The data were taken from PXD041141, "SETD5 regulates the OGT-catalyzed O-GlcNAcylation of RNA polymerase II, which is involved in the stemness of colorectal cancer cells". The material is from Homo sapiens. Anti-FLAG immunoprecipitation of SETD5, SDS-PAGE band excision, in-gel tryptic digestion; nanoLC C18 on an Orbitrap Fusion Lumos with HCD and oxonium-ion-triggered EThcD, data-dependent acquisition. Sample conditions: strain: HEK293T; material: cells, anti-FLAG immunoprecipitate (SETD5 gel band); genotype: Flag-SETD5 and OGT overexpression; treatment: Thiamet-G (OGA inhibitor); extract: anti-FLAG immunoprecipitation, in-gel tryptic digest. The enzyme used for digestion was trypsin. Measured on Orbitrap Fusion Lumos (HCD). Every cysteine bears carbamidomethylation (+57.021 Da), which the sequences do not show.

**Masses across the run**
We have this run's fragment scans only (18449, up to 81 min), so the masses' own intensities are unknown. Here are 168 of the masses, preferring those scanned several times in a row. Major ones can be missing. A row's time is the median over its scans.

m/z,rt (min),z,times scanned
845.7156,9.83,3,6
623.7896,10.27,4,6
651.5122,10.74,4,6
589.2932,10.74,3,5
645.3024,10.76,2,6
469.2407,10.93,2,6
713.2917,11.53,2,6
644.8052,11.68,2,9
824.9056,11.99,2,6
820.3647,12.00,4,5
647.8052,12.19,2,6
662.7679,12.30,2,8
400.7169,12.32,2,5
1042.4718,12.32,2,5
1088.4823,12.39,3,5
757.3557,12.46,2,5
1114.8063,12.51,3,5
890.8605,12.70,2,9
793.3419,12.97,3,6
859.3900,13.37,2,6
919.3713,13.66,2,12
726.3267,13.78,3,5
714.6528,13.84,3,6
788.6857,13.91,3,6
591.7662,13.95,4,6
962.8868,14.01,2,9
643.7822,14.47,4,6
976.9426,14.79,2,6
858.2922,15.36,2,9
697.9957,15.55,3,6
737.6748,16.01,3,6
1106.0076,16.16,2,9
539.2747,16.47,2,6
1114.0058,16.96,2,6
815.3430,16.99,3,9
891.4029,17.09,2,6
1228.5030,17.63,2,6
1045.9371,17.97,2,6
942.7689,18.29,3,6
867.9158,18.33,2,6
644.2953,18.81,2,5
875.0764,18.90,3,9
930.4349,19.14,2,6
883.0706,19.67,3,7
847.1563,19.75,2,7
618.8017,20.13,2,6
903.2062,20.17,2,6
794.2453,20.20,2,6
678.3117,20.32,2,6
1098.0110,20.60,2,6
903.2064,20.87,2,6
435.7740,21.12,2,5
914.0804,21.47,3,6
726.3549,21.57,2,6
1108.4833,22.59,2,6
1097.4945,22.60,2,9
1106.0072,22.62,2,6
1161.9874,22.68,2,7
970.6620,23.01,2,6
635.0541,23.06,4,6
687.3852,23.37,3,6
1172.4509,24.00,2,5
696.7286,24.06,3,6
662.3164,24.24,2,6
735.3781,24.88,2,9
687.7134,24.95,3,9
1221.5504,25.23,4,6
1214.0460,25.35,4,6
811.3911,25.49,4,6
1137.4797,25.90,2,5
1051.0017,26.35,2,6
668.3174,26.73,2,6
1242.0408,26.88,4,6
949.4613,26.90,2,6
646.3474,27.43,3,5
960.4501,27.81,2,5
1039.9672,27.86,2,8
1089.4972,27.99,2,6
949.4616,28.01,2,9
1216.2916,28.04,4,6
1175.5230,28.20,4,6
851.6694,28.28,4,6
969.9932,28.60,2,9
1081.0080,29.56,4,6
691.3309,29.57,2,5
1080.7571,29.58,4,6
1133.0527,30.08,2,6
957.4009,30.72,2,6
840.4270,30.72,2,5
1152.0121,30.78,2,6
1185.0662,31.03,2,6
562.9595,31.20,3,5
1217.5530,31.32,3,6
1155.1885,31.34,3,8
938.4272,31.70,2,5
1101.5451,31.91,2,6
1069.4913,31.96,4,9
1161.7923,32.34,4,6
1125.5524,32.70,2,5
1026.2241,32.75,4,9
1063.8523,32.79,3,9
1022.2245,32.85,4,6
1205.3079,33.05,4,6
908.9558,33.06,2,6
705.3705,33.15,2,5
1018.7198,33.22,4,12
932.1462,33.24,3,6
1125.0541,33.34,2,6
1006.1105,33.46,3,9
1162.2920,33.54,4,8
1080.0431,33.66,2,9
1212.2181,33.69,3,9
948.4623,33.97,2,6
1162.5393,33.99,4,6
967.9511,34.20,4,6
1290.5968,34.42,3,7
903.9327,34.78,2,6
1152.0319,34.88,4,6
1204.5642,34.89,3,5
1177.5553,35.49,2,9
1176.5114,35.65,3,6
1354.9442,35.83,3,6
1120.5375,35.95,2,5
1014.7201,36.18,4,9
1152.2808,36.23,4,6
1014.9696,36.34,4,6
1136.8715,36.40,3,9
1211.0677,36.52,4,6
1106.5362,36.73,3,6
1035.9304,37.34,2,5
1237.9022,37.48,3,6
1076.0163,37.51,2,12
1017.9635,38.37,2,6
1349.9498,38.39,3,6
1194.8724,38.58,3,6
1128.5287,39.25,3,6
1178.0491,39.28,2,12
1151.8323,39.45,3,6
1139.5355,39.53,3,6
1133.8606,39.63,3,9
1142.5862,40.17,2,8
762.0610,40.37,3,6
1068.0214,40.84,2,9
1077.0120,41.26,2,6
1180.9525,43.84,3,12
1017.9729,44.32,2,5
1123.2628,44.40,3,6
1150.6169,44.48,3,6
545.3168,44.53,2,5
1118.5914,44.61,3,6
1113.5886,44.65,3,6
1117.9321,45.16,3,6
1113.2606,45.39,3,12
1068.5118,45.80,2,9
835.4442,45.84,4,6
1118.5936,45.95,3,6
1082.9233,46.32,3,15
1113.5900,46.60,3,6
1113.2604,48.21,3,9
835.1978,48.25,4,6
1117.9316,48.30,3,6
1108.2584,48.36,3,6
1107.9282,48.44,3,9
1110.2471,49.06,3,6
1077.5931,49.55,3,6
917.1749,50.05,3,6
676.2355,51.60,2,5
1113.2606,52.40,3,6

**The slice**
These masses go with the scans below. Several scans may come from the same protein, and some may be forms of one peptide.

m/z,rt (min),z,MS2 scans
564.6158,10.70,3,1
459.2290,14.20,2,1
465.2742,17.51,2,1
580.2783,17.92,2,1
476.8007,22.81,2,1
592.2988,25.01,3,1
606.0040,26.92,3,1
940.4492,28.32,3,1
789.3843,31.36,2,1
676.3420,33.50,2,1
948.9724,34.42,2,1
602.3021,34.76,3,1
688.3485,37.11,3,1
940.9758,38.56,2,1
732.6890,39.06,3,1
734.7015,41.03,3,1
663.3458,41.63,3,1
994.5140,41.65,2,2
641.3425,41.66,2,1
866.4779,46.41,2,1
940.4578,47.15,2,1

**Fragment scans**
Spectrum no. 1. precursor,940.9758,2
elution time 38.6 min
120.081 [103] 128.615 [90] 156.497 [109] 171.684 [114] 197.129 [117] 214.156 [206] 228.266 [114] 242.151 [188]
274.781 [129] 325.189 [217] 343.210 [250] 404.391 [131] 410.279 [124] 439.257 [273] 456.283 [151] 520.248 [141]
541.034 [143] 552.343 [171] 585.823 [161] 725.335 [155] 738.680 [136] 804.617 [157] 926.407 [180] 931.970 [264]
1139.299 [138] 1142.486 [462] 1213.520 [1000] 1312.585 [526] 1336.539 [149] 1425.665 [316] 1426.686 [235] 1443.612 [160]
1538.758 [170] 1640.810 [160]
Assigned peaks: y_3 343.210, y_8 926.407, y_10 1142.486, y_11 1213.520, y_12 1312.585, y_13 1425.665, b_2 242.151, b_4 456.283, b_14 1538.758, b_3-H2O 325.189, b_4-NH3 439.257, b_5-NH3 552.343, a_2 214.156, parent-H2O++ 931.970
Top hit: QLTLLVASEDSSYMPAR
Certainty: 90%
Next best: -

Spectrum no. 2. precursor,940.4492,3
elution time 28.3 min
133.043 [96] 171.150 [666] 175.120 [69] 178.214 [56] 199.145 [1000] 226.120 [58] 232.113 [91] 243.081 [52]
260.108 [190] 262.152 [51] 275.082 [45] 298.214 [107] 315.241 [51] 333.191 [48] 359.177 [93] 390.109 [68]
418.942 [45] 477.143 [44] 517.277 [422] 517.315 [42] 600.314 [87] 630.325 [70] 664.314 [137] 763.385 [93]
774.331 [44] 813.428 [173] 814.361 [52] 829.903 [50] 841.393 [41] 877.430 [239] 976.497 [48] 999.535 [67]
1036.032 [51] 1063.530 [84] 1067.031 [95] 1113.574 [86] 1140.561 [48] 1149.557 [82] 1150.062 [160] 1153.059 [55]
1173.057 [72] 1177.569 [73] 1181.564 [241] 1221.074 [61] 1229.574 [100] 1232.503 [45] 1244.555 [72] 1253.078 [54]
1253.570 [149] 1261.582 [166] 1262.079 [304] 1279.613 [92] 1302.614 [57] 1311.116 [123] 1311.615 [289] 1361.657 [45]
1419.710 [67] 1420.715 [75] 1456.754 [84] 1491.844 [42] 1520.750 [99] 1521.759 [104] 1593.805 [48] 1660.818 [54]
Assigned peaks: y_1 175.120, y_2 262.152, y_3 333.191, y_5 517.277, y_6 664.314, y_7 763.385, y_8 877.430, y_9 976.497, y_10 1063.530, y_11 1177.569, y_13 1419.710, y_14 1520.750, y_20++ 1067.031, y_22++ 1153.059, y_23++ 1181.564, y_24++ 1261.582, y_24+++ 841.393, y_25++ 1311.116, b_2 199.145, b_3 298.214, b_25++ 1279.613, y_6-CH4SO 600.314, y_8-CH4SO 813.428, y_10-CH4SO 999.535, y_11-CH4SO 1113.574, y_14-CH4SO 1456.754, y_15-CH4SO 1593.805, y_23-CH4SO++ 1149.557, y_23-NH3++ 1173.057, y_24-CH4SO++ 1229.574, y_24-NH3++ 1253.078, y_25-NH3++ 1302.614, a_2 171.150, int VC-CO 232.113, int VC 260.108, int CGG 275.082, int VVC 359.177, int CGGD 390.109, imm(C(cam)) 133.043, y_23-CH4SO++ iso1 1150.062, y_24-NH3++ iso1 1253.570, y_24++ iso1 1262.079, y_25++ iso1 1311.615, y_13 iso1 1420.715, y_14 iso1 1521.759
Top hit: VVVCGGDSTSSLHTELNSVNVM(+15.99)PSASR
Certainty: 99%
Next best: -

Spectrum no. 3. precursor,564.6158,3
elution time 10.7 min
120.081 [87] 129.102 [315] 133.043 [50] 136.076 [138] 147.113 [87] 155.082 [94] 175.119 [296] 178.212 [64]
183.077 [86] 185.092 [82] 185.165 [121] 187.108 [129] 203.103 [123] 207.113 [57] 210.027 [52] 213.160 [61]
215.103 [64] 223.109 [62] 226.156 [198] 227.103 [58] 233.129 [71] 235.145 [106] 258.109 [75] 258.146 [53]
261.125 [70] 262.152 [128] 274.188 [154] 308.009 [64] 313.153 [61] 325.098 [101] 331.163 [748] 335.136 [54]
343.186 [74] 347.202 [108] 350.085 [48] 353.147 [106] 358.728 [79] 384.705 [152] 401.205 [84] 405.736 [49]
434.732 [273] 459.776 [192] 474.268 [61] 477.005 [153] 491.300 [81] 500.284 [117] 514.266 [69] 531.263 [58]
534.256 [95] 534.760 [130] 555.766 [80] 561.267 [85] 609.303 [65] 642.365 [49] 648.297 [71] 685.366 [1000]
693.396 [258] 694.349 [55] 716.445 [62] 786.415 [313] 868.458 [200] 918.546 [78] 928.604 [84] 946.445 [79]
Assigned peaks: nothing assigned
Top hit: unidentified

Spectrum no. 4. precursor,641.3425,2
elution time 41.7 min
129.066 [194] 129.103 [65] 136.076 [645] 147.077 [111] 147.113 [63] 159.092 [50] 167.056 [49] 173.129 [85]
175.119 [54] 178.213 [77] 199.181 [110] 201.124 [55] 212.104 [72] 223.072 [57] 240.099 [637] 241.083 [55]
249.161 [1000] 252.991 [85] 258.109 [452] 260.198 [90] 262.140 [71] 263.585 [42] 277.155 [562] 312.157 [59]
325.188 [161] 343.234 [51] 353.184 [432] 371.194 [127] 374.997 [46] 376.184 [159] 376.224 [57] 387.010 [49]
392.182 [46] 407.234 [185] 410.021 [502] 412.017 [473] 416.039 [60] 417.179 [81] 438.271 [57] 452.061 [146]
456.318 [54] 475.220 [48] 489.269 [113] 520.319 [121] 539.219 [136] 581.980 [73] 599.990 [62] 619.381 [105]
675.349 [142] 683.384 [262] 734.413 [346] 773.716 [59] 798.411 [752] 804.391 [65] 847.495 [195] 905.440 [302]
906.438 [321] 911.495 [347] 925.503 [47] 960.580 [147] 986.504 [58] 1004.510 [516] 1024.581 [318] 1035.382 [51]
Assigned peaks: y_1 147.113, y_2 260.198, y_3 407.234, y_4 520.319, y_5 683.384, y_6 798.411, y_7 911.495, y_8 1024.581, b_2 258.109, b_3 371.194, y_1-H2O 129.103, y_3-CH4SO 343.234, y_4-CH4SO 456.318, y_5-CH4SO 619.381, y_6-CH4SO 734.413, y_7-CH4SO 847.495, y_8-CH4SO 960.580, b_2-H2O 240.099, b_2-NH3 241.083, b_3-H2O 353.184, int IDY 392.182, int DYLM(+15.99) 539.219, imm(Y) 136.076
Top hit: EQLIDYLM(+15.99)LK
Certainty: 99%
Next best: -
Likely also present: YLVTEWLNDK (2+, m/z 640.83): y_2 262.140, b_2 277.155, y_3 376.184, b_3 376.224, y_4 489.269, y_5 675.349, y_6 804.391, y_7 905.440, y_8 1004.510

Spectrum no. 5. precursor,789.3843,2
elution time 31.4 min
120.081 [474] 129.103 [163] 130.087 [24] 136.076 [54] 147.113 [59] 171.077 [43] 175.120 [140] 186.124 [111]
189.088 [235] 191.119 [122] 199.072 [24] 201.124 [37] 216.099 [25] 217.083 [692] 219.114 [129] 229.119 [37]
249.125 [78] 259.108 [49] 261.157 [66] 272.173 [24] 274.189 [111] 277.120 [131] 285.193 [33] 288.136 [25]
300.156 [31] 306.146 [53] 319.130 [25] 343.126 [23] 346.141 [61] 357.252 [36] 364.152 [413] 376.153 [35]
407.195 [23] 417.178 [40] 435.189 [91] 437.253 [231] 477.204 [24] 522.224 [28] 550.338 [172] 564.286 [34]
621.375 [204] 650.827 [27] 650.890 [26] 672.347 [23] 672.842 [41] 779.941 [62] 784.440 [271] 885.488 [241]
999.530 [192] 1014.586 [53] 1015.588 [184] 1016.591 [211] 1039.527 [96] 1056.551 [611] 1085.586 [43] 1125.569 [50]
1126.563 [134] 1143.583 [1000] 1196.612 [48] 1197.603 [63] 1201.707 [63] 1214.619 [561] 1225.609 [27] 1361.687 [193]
Assigned peaks: y_1 175.120, y_2 274.189, y_3 437.253, y_4 550.338, y_5 621.375, y_6 784.440, y_7 885.488, y_8 999.530, y_9 1056.551, y_10 1143.583, y_11 1214.619, y_12 1361.687, b_2 217.083, b_3 364.152, b_4 435.189, b_5 522.224, y_9-NH3 1039.527, y_10-H2O 1125.569, y_10-NH3 1126.563, y_11-H2O 1196.612, y_11-NH3 1197.603, y_12-H2O++ 672.347, y_12-NH3++ 672.842, b_2-H2O 199.072, b_3-H2O 346.141, b_4-H2O 417.178, a_2 189.088, a_4 407.195, int FA-CO 191.119, int NT 216.099, int FA 219.114, int EF-CO 249.125, int EF-H2O 259.108, int EF 277.120, int FAS-H2O 288.136, int FAS 306.146, imm(F) 120.081, imm(Y) 136.076
Top hit: SEFASGNTYALYVR
Certainty: 99%
Next best: -

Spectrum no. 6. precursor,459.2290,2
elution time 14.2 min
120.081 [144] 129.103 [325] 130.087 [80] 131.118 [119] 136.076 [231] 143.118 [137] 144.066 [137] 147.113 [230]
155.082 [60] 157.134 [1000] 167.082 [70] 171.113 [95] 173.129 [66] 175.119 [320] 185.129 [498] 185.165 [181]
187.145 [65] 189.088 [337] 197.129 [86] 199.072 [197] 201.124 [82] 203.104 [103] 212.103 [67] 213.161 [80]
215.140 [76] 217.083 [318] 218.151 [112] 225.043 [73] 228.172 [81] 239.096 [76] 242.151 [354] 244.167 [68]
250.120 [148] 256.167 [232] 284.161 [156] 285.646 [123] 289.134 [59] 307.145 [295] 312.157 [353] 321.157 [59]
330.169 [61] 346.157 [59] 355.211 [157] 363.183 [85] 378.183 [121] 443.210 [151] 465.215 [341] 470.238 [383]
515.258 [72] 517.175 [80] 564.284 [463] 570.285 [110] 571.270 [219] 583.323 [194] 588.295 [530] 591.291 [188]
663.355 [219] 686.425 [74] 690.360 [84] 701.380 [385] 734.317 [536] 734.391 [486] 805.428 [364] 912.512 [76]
Assigned peaks: y_1 175.119, y_3 363.183, y_5 588.295, y_6 701.380, b_2 217.083, b_3 330.169, y_2-NH3 289.134, y_3-NH3 346.157, y_4-NH3 443.210, y_5-NH3 571.270, b_2-H2O 199.072, b_3-H2O 312.157, a_2 189.088
Top hit: DTLQPGMR
Certainty: 65%
Next best: -
Likely also present: LAAVVSACK (2+, m/z 459.76): y_1 147.113, b_2 185.129, b_3 256.167, y_2 307.145, y_3 378.183, y_4 465.215, y_5 564.284, y_6 663.355, y_7 734.391, y_8 805.428

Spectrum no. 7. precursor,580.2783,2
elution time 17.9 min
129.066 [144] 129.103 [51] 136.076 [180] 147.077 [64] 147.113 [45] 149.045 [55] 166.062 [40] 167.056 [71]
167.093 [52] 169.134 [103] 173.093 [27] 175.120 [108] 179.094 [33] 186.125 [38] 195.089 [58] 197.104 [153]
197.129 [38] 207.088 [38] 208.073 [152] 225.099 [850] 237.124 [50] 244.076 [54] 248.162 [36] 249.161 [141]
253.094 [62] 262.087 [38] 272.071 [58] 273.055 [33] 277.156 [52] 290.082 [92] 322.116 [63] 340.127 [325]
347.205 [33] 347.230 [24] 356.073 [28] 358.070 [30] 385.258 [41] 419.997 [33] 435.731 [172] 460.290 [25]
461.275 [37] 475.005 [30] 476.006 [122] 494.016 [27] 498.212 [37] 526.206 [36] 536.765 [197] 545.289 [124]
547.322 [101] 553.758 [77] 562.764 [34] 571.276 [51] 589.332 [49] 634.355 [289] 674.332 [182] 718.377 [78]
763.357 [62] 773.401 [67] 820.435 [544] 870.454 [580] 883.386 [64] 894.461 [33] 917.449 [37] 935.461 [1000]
Assigned peaks: y_1 175.120, y_3 347.205, y_4 460.290, y_5 547.322, y_6 634.355, y_7 820.435, y_8 935.461, y_9++ 536.765, b_2 225.099, b_3 340.127, b_4 526.206, y_8-H2O 917.449, b_2-H2O 207.088, b_3-H2O 322.116, a_2 197.104, a_4 498.212, parent-H2O++ 571.276, int AT 173.093, int HD 253.094
Top hit: SHDWSSLATR
Certainty: 99%
Next best: -

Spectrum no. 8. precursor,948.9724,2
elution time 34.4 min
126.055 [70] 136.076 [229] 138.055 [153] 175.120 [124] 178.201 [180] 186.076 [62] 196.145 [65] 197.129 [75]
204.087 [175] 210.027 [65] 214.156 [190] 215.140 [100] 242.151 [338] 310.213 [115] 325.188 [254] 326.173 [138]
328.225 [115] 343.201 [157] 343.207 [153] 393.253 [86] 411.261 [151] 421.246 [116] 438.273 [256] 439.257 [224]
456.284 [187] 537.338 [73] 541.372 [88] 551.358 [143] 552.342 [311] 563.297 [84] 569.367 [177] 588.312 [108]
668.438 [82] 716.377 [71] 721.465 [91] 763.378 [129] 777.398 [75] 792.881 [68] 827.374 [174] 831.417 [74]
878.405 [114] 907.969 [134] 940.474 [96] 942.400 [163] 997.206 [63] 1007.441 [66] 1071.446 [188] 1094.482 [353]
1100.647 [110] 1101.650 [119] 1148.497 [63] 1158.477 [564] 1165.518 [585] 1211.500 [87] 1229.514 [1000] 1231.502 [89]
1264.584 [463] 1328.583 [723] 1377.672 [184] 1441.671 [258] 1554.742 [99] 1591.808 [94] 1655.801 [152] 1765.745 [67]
Relative to scan 1, the neutral mass is about 15.99 Da heavier. Recurring here: scan 1's b_2, b_4 and y_3. Moved by the same mass: scan 1's b_14 to 1554.742, y_8 to 942.400, y_10 to 1158.477, y_11 to 1229.514, y_12 to 1328.583.
Assigned peaks: y_1 175.120, y_3 343.207, y_7 827.374, y_8 942.400, y_9 1071.446, y_10 1158.477, y_11 1229.514, y_12 1328.583, y_13 1441.671, y_15 1655.801, b_2 242.151, b_3 343.201, b_4 456.284, b_5 569.367, b_6 668.438, b_14 1554.742, y_7-CH4SO 763.378, y_8-CH4SO 878.405, y_9-CH4SO 1007.441, y_10-CH4SO 1094.482, y_11-CH4SO 1165.518, y_11-H2O 1211.500, y_12-CH4SO 1264.584, y_13-CH4SO 1377.672, y_15-CH4SO 1591.808, b_3-H2O 325.188, b_3-NH3 326.173, b_4-H2O 438.273, b_4-NH3 439.257, b_5-H2O 551.358, b_5-NH3 552.342, b_7-H2O 721.465, a_2 214.156, a_5 541.372, int LT-H2O 197.129, int LT 215.140, int LTL-H2O 310.213, int LTL 328.225, imm(Y) 136.076
Top hit: QLTLLVASEDSSYM(+15.99)PAR
Certainty: 99%
Next best: -

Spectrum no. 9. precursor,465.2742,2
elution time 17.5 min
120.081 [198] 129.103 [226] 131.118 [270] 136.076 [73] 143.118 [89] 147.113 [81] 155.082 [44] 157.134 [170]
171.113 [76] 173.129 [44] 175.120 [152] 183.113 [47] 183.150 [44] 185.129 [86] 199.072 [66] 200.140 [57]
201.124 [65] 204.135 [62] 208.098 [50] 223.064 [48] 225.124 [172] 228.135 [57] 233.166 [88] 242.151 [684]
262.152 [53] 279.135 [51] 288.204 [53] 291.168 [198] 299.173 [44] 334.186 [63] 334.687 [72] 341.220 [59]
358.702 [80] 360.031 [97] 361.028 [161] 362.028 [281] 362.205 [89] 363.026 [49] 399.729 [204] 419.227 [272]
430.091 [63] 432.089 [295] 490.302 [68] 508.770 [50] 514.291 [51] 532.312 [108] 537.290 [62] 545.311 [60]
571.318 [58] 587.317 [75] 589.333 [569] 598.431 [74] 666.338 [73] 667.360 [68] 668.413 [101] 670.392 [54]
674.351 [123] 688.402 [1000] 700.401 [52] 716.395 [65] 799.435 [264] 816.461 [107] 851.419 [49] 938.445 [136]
Assigned peaks: y_1 147.113, y_2 204.135, y_3 291.168, y_4 362.205, y_5 419.227, y_6 532.312, y_7 589.333, y_8 688.402, y_9 816.461, b_2 242.151, b_3 341.220, y_1-H2O 129.103, y_7-H2O 571.318, y_8-H2O 670.392, y_9-NH3 799.435, y_9-H2O++ 399.729, b_2-NH3 225.124, int GL-CO 143.118, int GL 171.113, int QV-CO 200.140, int QV 228.135, int GLGA 299.173
Top hit: IQVGLGASGK
Certainty: 99%
Next best: -

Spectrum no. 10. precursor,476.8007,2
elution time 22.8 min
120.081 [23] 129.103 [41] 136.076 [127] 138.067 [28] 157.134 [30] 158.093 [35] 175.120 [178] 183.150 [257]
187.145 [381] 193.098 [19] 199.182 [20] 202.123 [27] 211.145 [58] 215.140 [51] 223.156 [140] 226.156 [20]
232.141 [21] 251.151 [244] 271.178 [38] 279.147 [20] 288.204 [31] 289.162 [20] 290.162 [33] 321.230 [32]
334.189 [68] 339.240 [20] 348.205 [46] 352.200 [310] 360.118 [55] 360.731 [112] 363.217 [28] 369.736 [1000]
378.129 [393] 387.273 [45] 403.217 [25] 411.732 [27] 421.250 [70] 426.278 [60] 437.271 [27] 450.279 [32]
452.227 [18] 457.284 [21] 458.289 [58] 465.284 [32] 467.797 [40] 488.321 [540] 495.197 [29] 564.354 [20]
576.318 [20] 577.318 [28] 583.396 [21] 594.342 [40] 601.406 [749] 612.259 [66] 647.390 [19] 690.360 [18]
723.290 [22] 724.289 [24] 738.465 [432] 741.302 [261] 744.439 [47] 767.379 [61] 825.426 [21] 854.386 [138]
Assigned peaks: y_1 175.120, y_2 288.204, y_3 387.273, y_4 488.321, y_5 601.406, y_6 738.465, y_6++ 369.736, y_7++ 426.278, b_2 215.140, b_3 352.200, b_4 465.284, y_1-NH3 158.093, y_2-NH3 271.178, y_5-H2O 583.396, y_6-H2O++ 360.731, b_3-H2O 334.189, b_6-H2O 647.390, a_2 187.145, parent-H2O++ 467.797, int LH-CO 223.156, int LH 251.151
Top hit: TLHLTVLR
Certainty: 99%
Next best: -

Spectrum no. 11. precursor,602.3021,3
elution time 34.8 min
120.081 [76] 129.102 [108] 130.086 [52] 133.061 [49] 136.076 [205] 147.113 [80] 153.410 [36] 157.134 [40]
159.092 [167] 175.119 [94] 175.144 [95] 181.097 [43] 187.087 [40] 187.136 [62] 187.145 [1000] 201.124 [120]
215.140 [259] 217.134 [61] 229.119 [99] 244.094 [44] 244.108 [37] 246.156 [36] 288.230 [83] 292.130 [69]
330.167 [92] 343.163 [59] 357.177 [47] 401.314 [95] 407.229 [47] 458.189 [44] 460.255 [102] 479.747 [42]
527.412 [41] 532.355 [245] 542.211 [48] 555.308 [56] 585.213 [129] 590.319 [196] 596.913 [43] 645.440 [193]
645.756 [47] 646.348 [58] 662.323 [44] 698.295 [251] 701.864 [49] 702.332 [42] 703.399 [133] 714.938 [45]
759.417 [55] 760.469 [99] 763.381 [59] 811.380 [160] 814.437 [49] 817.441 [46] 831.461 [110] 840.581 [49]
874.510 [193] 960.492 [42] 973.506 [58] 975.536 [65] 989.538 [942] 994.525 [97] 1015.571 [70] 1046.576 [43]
Assigned peaks: y_1 147.113, y_5 590.319, y_6 703.399, y_7 831.461, y_8 994.525, b_5 585.213, b_6 698.295, b_7 811.380, y_1-H2O 129.102, y_1-NH3 130.086, y_7-NH3 814.437, y_7-H2O++ 407.229, imm(Y) 136.076
Top hit: DHM(+15.99)GQLLYQLVQSEK
Certainty: 99%
Next best: -

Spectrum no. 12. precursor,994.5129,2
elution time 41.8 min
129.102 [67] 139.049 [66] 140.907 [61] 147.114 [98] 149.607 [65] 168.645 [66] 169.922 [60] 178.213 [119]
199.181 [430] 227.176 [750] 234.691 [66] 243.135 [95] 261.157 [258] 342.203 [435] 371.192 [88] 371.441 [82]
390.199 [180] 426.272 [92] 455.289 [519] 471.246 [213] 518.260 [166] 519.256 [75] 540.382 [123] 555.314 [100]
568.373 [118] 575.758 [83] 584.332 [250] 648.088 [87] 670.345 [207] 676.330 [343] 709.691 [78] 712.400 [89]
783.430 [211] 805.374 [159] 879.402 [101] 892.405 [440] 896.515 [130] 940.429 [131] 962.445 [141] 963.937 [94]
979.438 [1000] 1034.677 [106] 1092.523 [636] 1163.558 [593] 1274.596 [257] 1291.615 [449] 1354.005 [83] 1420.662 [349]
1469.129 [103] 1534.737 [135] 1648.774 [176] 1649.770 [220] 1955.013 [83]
Assigned peaks: y_1 147.114, y_2 261.157, y_3 390.199, y_4 518.260, y_6 676.330, y_7 805.374, y_8 892.405, y_9 979.438, y_10 1092.523, y_11 1163.558, y_12 1291.615, y_13 1420.662, y_15 1648.774, b_2 227.176, b_4 455.289, b_5 568.373, b_8 896.515, y_1-H2O 129.102, y_12-NH3 1274.596, a_2 199.181, a_5 540.382, int LE 243.135, int LLD 342.203, int LEQ 371.192, int LDLE 471.246, y_15 iso1 1649.770
Top hit: ILLDLEQALSSEGTQENK
Certainty: 99%
Next best: -

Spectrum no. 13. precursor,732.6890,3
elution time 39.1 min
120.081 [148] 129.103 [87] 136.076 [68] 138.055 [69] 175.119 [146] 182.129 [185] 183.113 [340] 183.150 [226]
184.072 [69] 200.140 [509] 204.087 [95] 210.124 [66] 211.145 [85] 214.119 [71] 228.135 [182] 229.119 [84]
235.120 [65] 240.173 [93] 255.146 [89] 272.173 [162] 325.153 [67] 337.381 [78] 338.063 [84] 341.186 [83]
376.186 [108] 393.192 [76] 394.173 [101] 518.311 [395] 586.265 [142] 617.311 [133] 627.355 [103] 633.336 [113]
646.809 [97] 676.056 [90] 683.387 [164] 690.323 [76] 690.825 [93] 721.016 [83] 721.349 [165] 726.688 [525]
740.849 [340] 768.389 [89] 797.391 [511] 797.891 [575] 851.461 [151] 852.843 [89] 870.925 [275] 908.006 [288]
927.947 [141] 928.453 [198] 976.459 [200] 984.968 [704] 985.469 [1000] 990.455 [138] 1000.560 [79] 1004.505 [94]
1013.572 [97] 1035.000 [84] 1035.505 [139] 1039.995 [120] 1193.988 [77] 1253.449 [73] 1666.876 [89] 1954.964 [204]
Assigned peaks: y_1 175.119, y_2 272.173, y_4 518.311, y_5 633.336, y_10++ 646.809, y_11++ 690.323, y_12++ 740.849, y_13++ 797.391, y_14++ 870.925, y_15++ 927.947, y_16++ 984.968, b_2 228.135, y_2-NH3 255.146, y_16-NH3++ 976.459, b_2-H2O 210.124, b_3-NH3 325.153, b_5-NH3 586.265, a_2 200.140, parent-H2O+++ 726.688, int VN 214.119, imm(F) 120.081, y_11++ iso1 690.825, y_13++ iso1 797.891, y_15++ iso1 928.453, y_16++ iso1 985.469
Top hit: QVNNFLTSSWRDDDFVPR
Certainty: 99%
Next best: -

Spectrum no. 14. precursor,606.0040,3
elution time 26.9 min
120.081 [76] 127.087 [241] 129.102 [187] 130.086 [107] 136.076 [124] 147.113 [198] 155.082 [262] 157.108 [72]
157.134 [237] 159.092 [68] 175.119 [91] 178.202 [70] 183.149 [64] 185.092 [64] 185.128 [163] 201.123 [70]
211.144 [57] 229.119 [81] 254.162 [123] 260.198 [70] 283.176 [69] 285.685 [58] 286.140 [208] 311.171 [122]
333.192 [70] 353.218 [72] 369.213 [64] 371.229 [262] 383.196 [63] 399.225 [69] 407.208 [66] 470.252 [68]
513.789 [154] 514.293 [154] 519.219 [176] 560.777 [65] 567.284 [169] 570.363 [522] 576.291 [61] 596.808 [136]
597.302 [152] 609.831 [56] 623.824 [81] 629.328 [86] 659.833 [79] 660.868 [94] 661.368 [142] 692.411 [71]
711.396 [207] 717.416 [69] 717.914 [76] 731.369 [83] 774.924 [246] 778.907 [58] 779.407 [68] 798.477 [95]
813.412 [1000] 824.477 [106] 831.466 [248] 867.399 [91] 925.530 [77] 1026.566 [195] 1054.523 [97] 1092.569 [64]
Assigned peaks: y_1 147.113, y_2 260.198, y_6 570.363, y_6++ 285.685, y_8 798.477, y_12++ 660.868, y_13++ 717.416, y_14++ 774.924, y_15++ 831.466, b_2 155.082, b_4 383.196, b_10++ 567.284, b_11++ 623.824, b_15++ 778.907, y_1-H2O 129.102, y_1-NH3 130.086, a_2 127.087, int PGGV 311.171, y_12++ iso1 661.368, y_13++ iso1 717.914, b_15++ iso1 779.407
Top hit: GPLDLHEQKDIPGGVLK
Certainty: 99%
Next best: -

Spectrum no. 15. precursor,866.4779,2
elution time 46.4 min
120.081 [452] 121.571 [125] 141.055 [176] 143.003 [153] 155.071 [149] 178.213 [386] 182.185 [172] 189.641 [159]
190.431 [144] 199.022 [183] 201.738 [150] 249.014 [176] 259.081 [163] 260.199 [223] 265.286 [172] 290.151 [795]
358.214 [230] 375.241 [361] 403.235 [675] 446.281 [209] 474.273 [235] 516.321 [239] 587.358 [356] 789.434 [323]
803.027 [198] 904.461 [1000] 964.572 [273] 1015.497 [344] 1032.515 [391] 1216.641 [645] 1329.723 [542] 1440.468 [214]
Assigned peaks: y_2 260.199, y_8 789.434, y_9 904.461, y_10 1032.515, y_12 1216.641, y_13 1329.723, b_3 290.151, b_4 403.235, b_5 516.321, b_6 587.358, y_10-NH3 1015.497, a_4 375.241, imm(F) 120.081
Top hit: AAFLLALQN(+0.98)GCAGALLK
Certainty: 99%
Next best: -

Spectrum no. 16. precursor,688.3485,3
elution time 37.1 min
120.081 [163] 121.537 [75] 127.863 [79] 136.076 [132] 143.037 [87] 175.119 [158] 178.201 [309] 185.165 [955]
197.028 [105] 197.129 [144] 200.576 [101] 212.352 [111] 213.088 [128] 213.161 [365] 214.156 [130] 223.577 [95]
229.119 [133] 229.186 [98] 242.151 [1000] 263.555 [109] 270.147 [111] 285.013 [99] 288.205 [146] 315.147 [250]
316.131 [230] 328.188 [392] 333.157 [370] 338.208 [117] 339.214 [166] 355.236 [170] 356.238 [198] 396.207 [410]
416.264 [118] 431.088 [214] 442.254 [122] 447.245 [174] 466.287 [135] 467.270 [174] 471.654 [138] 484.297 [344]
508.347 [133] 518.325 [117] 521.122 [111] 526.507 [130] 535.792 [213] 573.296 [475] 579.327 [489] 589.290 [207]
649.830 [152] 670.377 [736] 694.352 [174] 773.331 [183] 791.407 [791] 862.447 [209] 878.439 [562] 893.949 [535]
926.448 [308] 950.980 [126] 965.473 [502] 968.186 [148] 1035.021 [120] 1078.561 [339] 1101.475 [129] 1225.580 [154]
Assigned peaks: y_1 175.119, y_2 288.205, y_3 416.264, y_4 579.327, y_5 694.352, y_6 791.407, y_6++ 396.207, y_7 878.439, y_8 965.473, y_9 1078.561, b_2 213.161, b_3 328.188, a_2 185.165, imm(Y) 136.076
Top hit: VLDLLM(+15.99)HM(+15.99)LSSPDYQIR
Certainty: 99%
Next best: -

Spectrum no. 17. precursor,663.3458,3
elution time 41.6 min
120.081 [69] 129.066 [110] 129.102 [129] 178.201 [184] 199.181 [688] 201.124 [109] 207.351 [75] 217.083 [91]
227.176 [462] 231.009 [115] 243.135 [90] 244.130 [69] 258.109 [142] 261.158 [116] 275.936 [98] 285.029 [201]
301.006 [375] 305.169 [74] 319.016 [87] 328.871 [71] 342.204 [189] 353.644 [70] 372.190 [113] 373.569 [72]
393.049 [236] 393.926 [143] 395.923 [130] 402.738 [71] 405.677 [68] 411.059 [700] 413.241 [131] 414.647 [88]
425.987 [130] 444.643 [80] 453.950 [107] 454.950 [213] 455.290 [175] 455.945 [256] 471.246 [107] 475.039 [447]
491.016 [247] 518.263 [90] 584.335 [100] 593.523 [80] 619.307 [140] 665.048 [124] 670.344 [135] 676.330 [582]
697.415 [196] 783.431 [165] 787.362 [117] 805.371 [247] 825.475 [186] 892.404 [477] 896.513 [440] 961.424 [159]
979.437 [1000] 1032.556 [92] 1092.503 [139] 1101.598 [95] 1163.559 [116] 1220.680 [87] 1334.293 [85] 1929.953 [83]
The same neutral mass as scan 12, in a different charge state and at about the same time. The peaks in common include that scan's b_8, y_2, y_4, y_6, y_7, y_8, y_9 and y_11.
Assigned peaks: y_2 261.158, y_4 518.263, y_5 619.307, y_6 676.330, y_7 805.371, y_8 892.404, y_9 979.437, y_11 1163.559, b_2 227.176, b_4 455.290, b_6 697.415, b_7 825.475, b_8 896.513, y_1-H2O 129.102, y_2-NH3 244.130, y_3-H2O 372.190, y_7-H2O 787.362, y_9-H2O 961.424, a_2 199.181, int LS 201.124, int SE 217.083, int LE 243.135, int EQ 258.109, int LLD 342.204, int LDLE 471.246
Top hit: ILLDLEQALSSEGTQENK
Certainty: 99%
Next best: -

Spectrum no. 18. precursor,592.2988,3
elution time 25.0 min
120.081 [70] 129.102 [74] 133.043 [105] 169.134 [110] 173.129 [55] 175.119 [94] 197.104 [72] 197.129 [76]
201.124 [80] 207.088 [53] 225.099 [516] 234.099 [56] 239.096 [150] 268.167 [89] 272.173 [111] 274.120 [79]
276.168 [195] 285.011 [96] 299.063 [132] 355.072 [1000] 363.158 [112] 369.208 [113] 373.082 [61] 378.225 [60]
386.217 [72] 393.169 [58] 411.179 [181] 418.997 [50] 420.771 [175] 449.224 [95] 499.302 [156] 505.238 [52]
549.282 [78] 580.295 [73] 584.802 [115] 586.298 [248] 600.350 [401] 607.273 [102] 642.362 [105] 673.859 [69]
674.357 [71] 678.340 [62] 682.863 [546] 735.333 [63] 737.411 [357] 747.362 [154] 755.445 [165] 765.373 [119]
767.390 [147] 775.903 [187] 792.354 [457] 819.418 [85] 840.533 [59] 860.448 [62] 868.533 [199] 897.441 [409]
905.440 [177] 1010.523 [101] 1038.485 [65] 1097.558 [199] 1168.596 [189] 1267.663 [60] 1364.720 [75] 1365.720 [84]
Assigned peaks: y_1 175.119, y_2 272.173, y_3 386.217, y_4 499.302, y_5 600.350, y_6 737.411, y_6++ 369.208, y_7 897.441, y_7++ 449.224, y_8 1010.523, y_9 1097.558, y_9++ 549.282, y_10 1168.596, y_10++ 584.802, y_11 1267.663, y_12 1364.720, y_12++ 682.863, y_13++ 775.903, y_14++ 819.418, b_2 225.099, b_3 411.179, b_6 678.340, b_7 765.373, b_9 1038.485, y_12-H2O++ 673.859, y_13-NH3++ 767.390, b_2-H2O 207.088, b_3-H2O 393.169, b_7-H2O 747.362, b_8-H2O 860.448, a_2 197.104, parent-H2O+++ 586.298, int PV-CO 169.134, int SI-CO 173.129, int PV 197.129, int SI 201.124, int PVA 268.167, int SW 274.120, imm(C(cam)) 133.043, y_12-H2O++ iso1 674.357, y_12 iso1 1365.720
Top hit: HSWPVASICHTLNPR
Certainty: 99%
Next best: -

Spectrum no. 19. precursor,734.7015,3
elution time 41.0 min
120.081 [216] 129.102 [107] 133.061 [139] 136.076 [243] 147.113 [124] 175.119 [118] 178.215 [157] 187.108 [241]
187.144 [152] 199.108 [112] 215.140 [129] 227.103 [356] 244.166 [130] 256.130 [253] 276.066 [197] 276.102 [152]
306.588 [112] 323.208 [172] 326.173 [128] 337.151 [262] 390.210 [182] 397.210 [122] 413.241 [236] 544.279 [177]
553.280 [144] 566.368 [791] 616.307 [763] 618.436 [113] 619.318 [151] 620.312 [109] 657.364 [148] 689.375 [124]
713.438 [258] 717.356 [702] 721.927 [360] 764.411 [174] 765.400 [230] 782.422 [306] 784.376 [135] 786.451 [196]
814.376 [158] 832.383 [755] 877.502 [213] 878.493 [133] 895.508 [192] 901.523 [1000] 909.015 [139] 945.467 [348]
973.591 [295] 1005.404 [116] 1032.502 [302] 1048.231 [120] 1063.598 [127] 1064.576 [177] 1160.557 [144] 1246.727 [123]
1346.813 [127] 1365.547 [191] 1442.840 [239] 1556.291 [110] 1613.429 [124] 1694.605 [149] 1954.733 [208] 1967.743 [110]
Assigned peaks: y_1 175.119, y_3 390.210, y_5 616.307, y_6 717.356, y_7 832.383, y_8 945.467, y_9 1032.502, y_10 1160.557, b_7 782.422, b_8 895.508, y_7-H2O 814.376, b_3-NH3 337.151, b_7-H2O 764.411, b_7-NH3 765.400, b_8-H2O 877.502, int PFLALM(+15.99) 689.375, imm(F) 120.081
Top hit: QPQPFLALM(+15.99)QSLDTPETNR
Certainty: 99%
Next best: -

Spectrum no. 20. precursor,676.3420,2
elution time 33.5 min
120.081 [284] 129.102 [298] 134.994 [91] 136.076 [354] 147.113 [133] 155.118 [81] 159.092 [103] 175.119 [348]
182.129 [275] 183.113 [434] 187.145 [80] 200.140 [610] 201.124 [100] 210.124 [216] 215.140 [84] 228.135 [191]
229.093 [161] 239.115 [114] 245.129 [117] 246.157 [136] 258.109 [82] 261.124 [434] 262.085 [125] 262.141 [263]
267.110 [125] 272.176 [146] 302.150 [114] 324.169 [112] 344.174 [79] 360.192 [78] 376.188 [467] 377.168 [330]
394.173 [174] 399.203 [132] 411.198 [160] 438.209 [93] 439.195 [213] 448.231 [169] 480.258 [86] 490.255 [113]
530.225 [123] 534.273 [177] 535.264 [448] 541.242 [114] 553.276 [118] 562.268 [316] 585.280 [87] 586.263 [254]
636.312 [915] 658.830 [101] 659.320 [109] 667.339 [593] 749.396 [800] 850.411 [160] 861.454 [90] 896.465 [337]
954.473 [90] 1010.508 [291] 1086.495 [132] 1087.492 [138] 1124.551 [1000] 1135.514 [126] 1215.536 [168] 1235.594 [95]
Assigned peaks: y_1 175.119, y_3 448.231, y_4 535.264, y_5 636.312, y_6 749.396, y_7 896.465, y_8 1010.508, y_9 1124.551, b_2 228.135, y_2-NH3 344.174, b_2-H2O 210.124, b_3-H2O 324.169, b_4-H2O 438.209, b_4-NH3 439.195, b_5-H2O 585.280, b_5-NH3 586.263, a_2 200.140, parent-H2O++ 667.339, int LT-CO 187.145, int LT 215.140, int NN 229.093, imm(F) 120.081, imm(W) 159.092
Top hit: QVNNFLTSSWR
Certainty: 99%
Next best: -

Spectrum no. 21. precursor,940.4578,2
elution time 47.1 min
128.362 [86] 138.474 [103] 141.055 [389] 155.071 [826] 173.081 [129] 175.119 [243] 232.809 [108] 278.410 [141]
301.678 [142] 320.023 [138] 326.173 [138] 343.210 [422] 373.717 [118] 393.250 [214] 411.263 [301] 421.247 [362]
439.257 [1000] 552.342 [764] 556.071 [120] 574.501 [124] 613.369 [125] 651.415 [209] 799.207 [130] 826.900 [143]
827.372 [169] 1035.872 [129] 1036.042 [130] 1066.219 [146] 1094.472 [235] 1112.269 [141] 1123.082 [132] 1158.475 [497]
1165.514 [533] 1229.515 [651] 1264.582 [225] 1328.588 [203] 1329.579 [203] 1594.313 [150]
Relative to scan 8, this peptide measures about 17.03 Da lighter. Shared peaks include that scan's y_1, y_3, y_7, y_10, y_11 and y_12. Shifted by that mass: that scan's b_3 to 326.173, b_4 to 439.257, b_5 to 552.342, b_6 to 651.415.
Assigned peaks: y_1 175.119, y_3 343.210, y_7 827.372, y_10 1158.475, y_11 1229.515, y_12 1328.588, b_3 326.173, b_4 439.257, b_5 552.342, b_6 651.415, y_10-CH4SO 1094.472, y_11-CH4SO 1165.514, y_12-CH4SO 1264.582, b_4-H2O 421.247, a_4 411.263
Top hit: (-17.03)-QLTLLVASEDSSYM(+15.99)PAR
Certainty: 99%
Next best: -

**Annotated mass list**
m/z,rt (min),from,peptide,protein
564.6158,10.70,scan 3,unknown,-
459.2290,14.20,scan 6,DTLQPGMR (uncertain),"CUL7, if the peptide is right"
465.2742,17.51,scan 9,IQVGLGASGK,CUL7
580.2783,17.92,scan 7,SHDWSSLATR,CUL7
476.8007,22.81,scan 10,TLHLTVLR,CUL7 (or a close relative)
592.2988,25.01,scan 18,HSWPVASICHTLNPR,CUL7
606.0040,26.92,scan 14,GPLDLHEQKDIPGGVLK,CUL7
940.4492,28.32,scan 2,VVVCGGDSTSSLHTELNSVNVM(+15.99)PSASR,CUL7
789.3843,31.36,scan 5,SEFASGNTYALYVR,CUL7
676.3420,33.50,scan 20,QVNNFLTSSWR,CUL7
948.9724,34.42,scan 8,QLTLLVASEDSSYM(+15.99)PAR,CUL7 (or a close relative)
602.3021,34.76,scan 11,DHM(+15.99)GQLLYQLVQSEK,EIF4G3
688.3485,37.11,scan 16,VLDLLM(+15.99)HM(+15.99)LSSPDYQIR,CUL7
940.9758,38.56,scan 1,QLTLLVASEDSSYMPAR,CUL7 (or a close relative)
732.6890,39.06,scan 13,QVNNFLTSSWRDDDFVPR,CUL7
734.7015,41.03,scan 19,QPQPFLALM(+15.99)QSLDTPETNR,CUL7
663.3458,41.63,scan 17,ILLDLEQALSSEGTQENK,CUL7
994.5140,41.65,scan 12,ILLDLEQALSSEGTQENK,CUL7
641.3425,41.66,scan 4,EQLIDYLM(+15.99)LK,ERBIN
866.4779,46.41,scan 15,AAFLLALQN(+0.98)GCAGALLK,CUL7
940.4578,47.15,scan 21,(-17.03)-QLTLLVASEDSSYM(+15.99)PAR,CUL7 (or a close relative)

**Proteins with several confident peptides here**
- Scans 1, 2, 5, 7, 8, 9, 10, 12, 13, 14, 15, 16, 17, 18, 19, 20 and 21: 14 peptides of Cullin-7 (CUL7, Q14999). These scans cover residues 162-178, 361-374, 634-651, 662-688, 888-931, 1124-1133, 1154-1171, 1191-1207, 1340-1349, 1397-1411 and 1510-1526 of its 1698 residues. 2 of the peptides could also come from a close relative. Scan 6 may belong here too.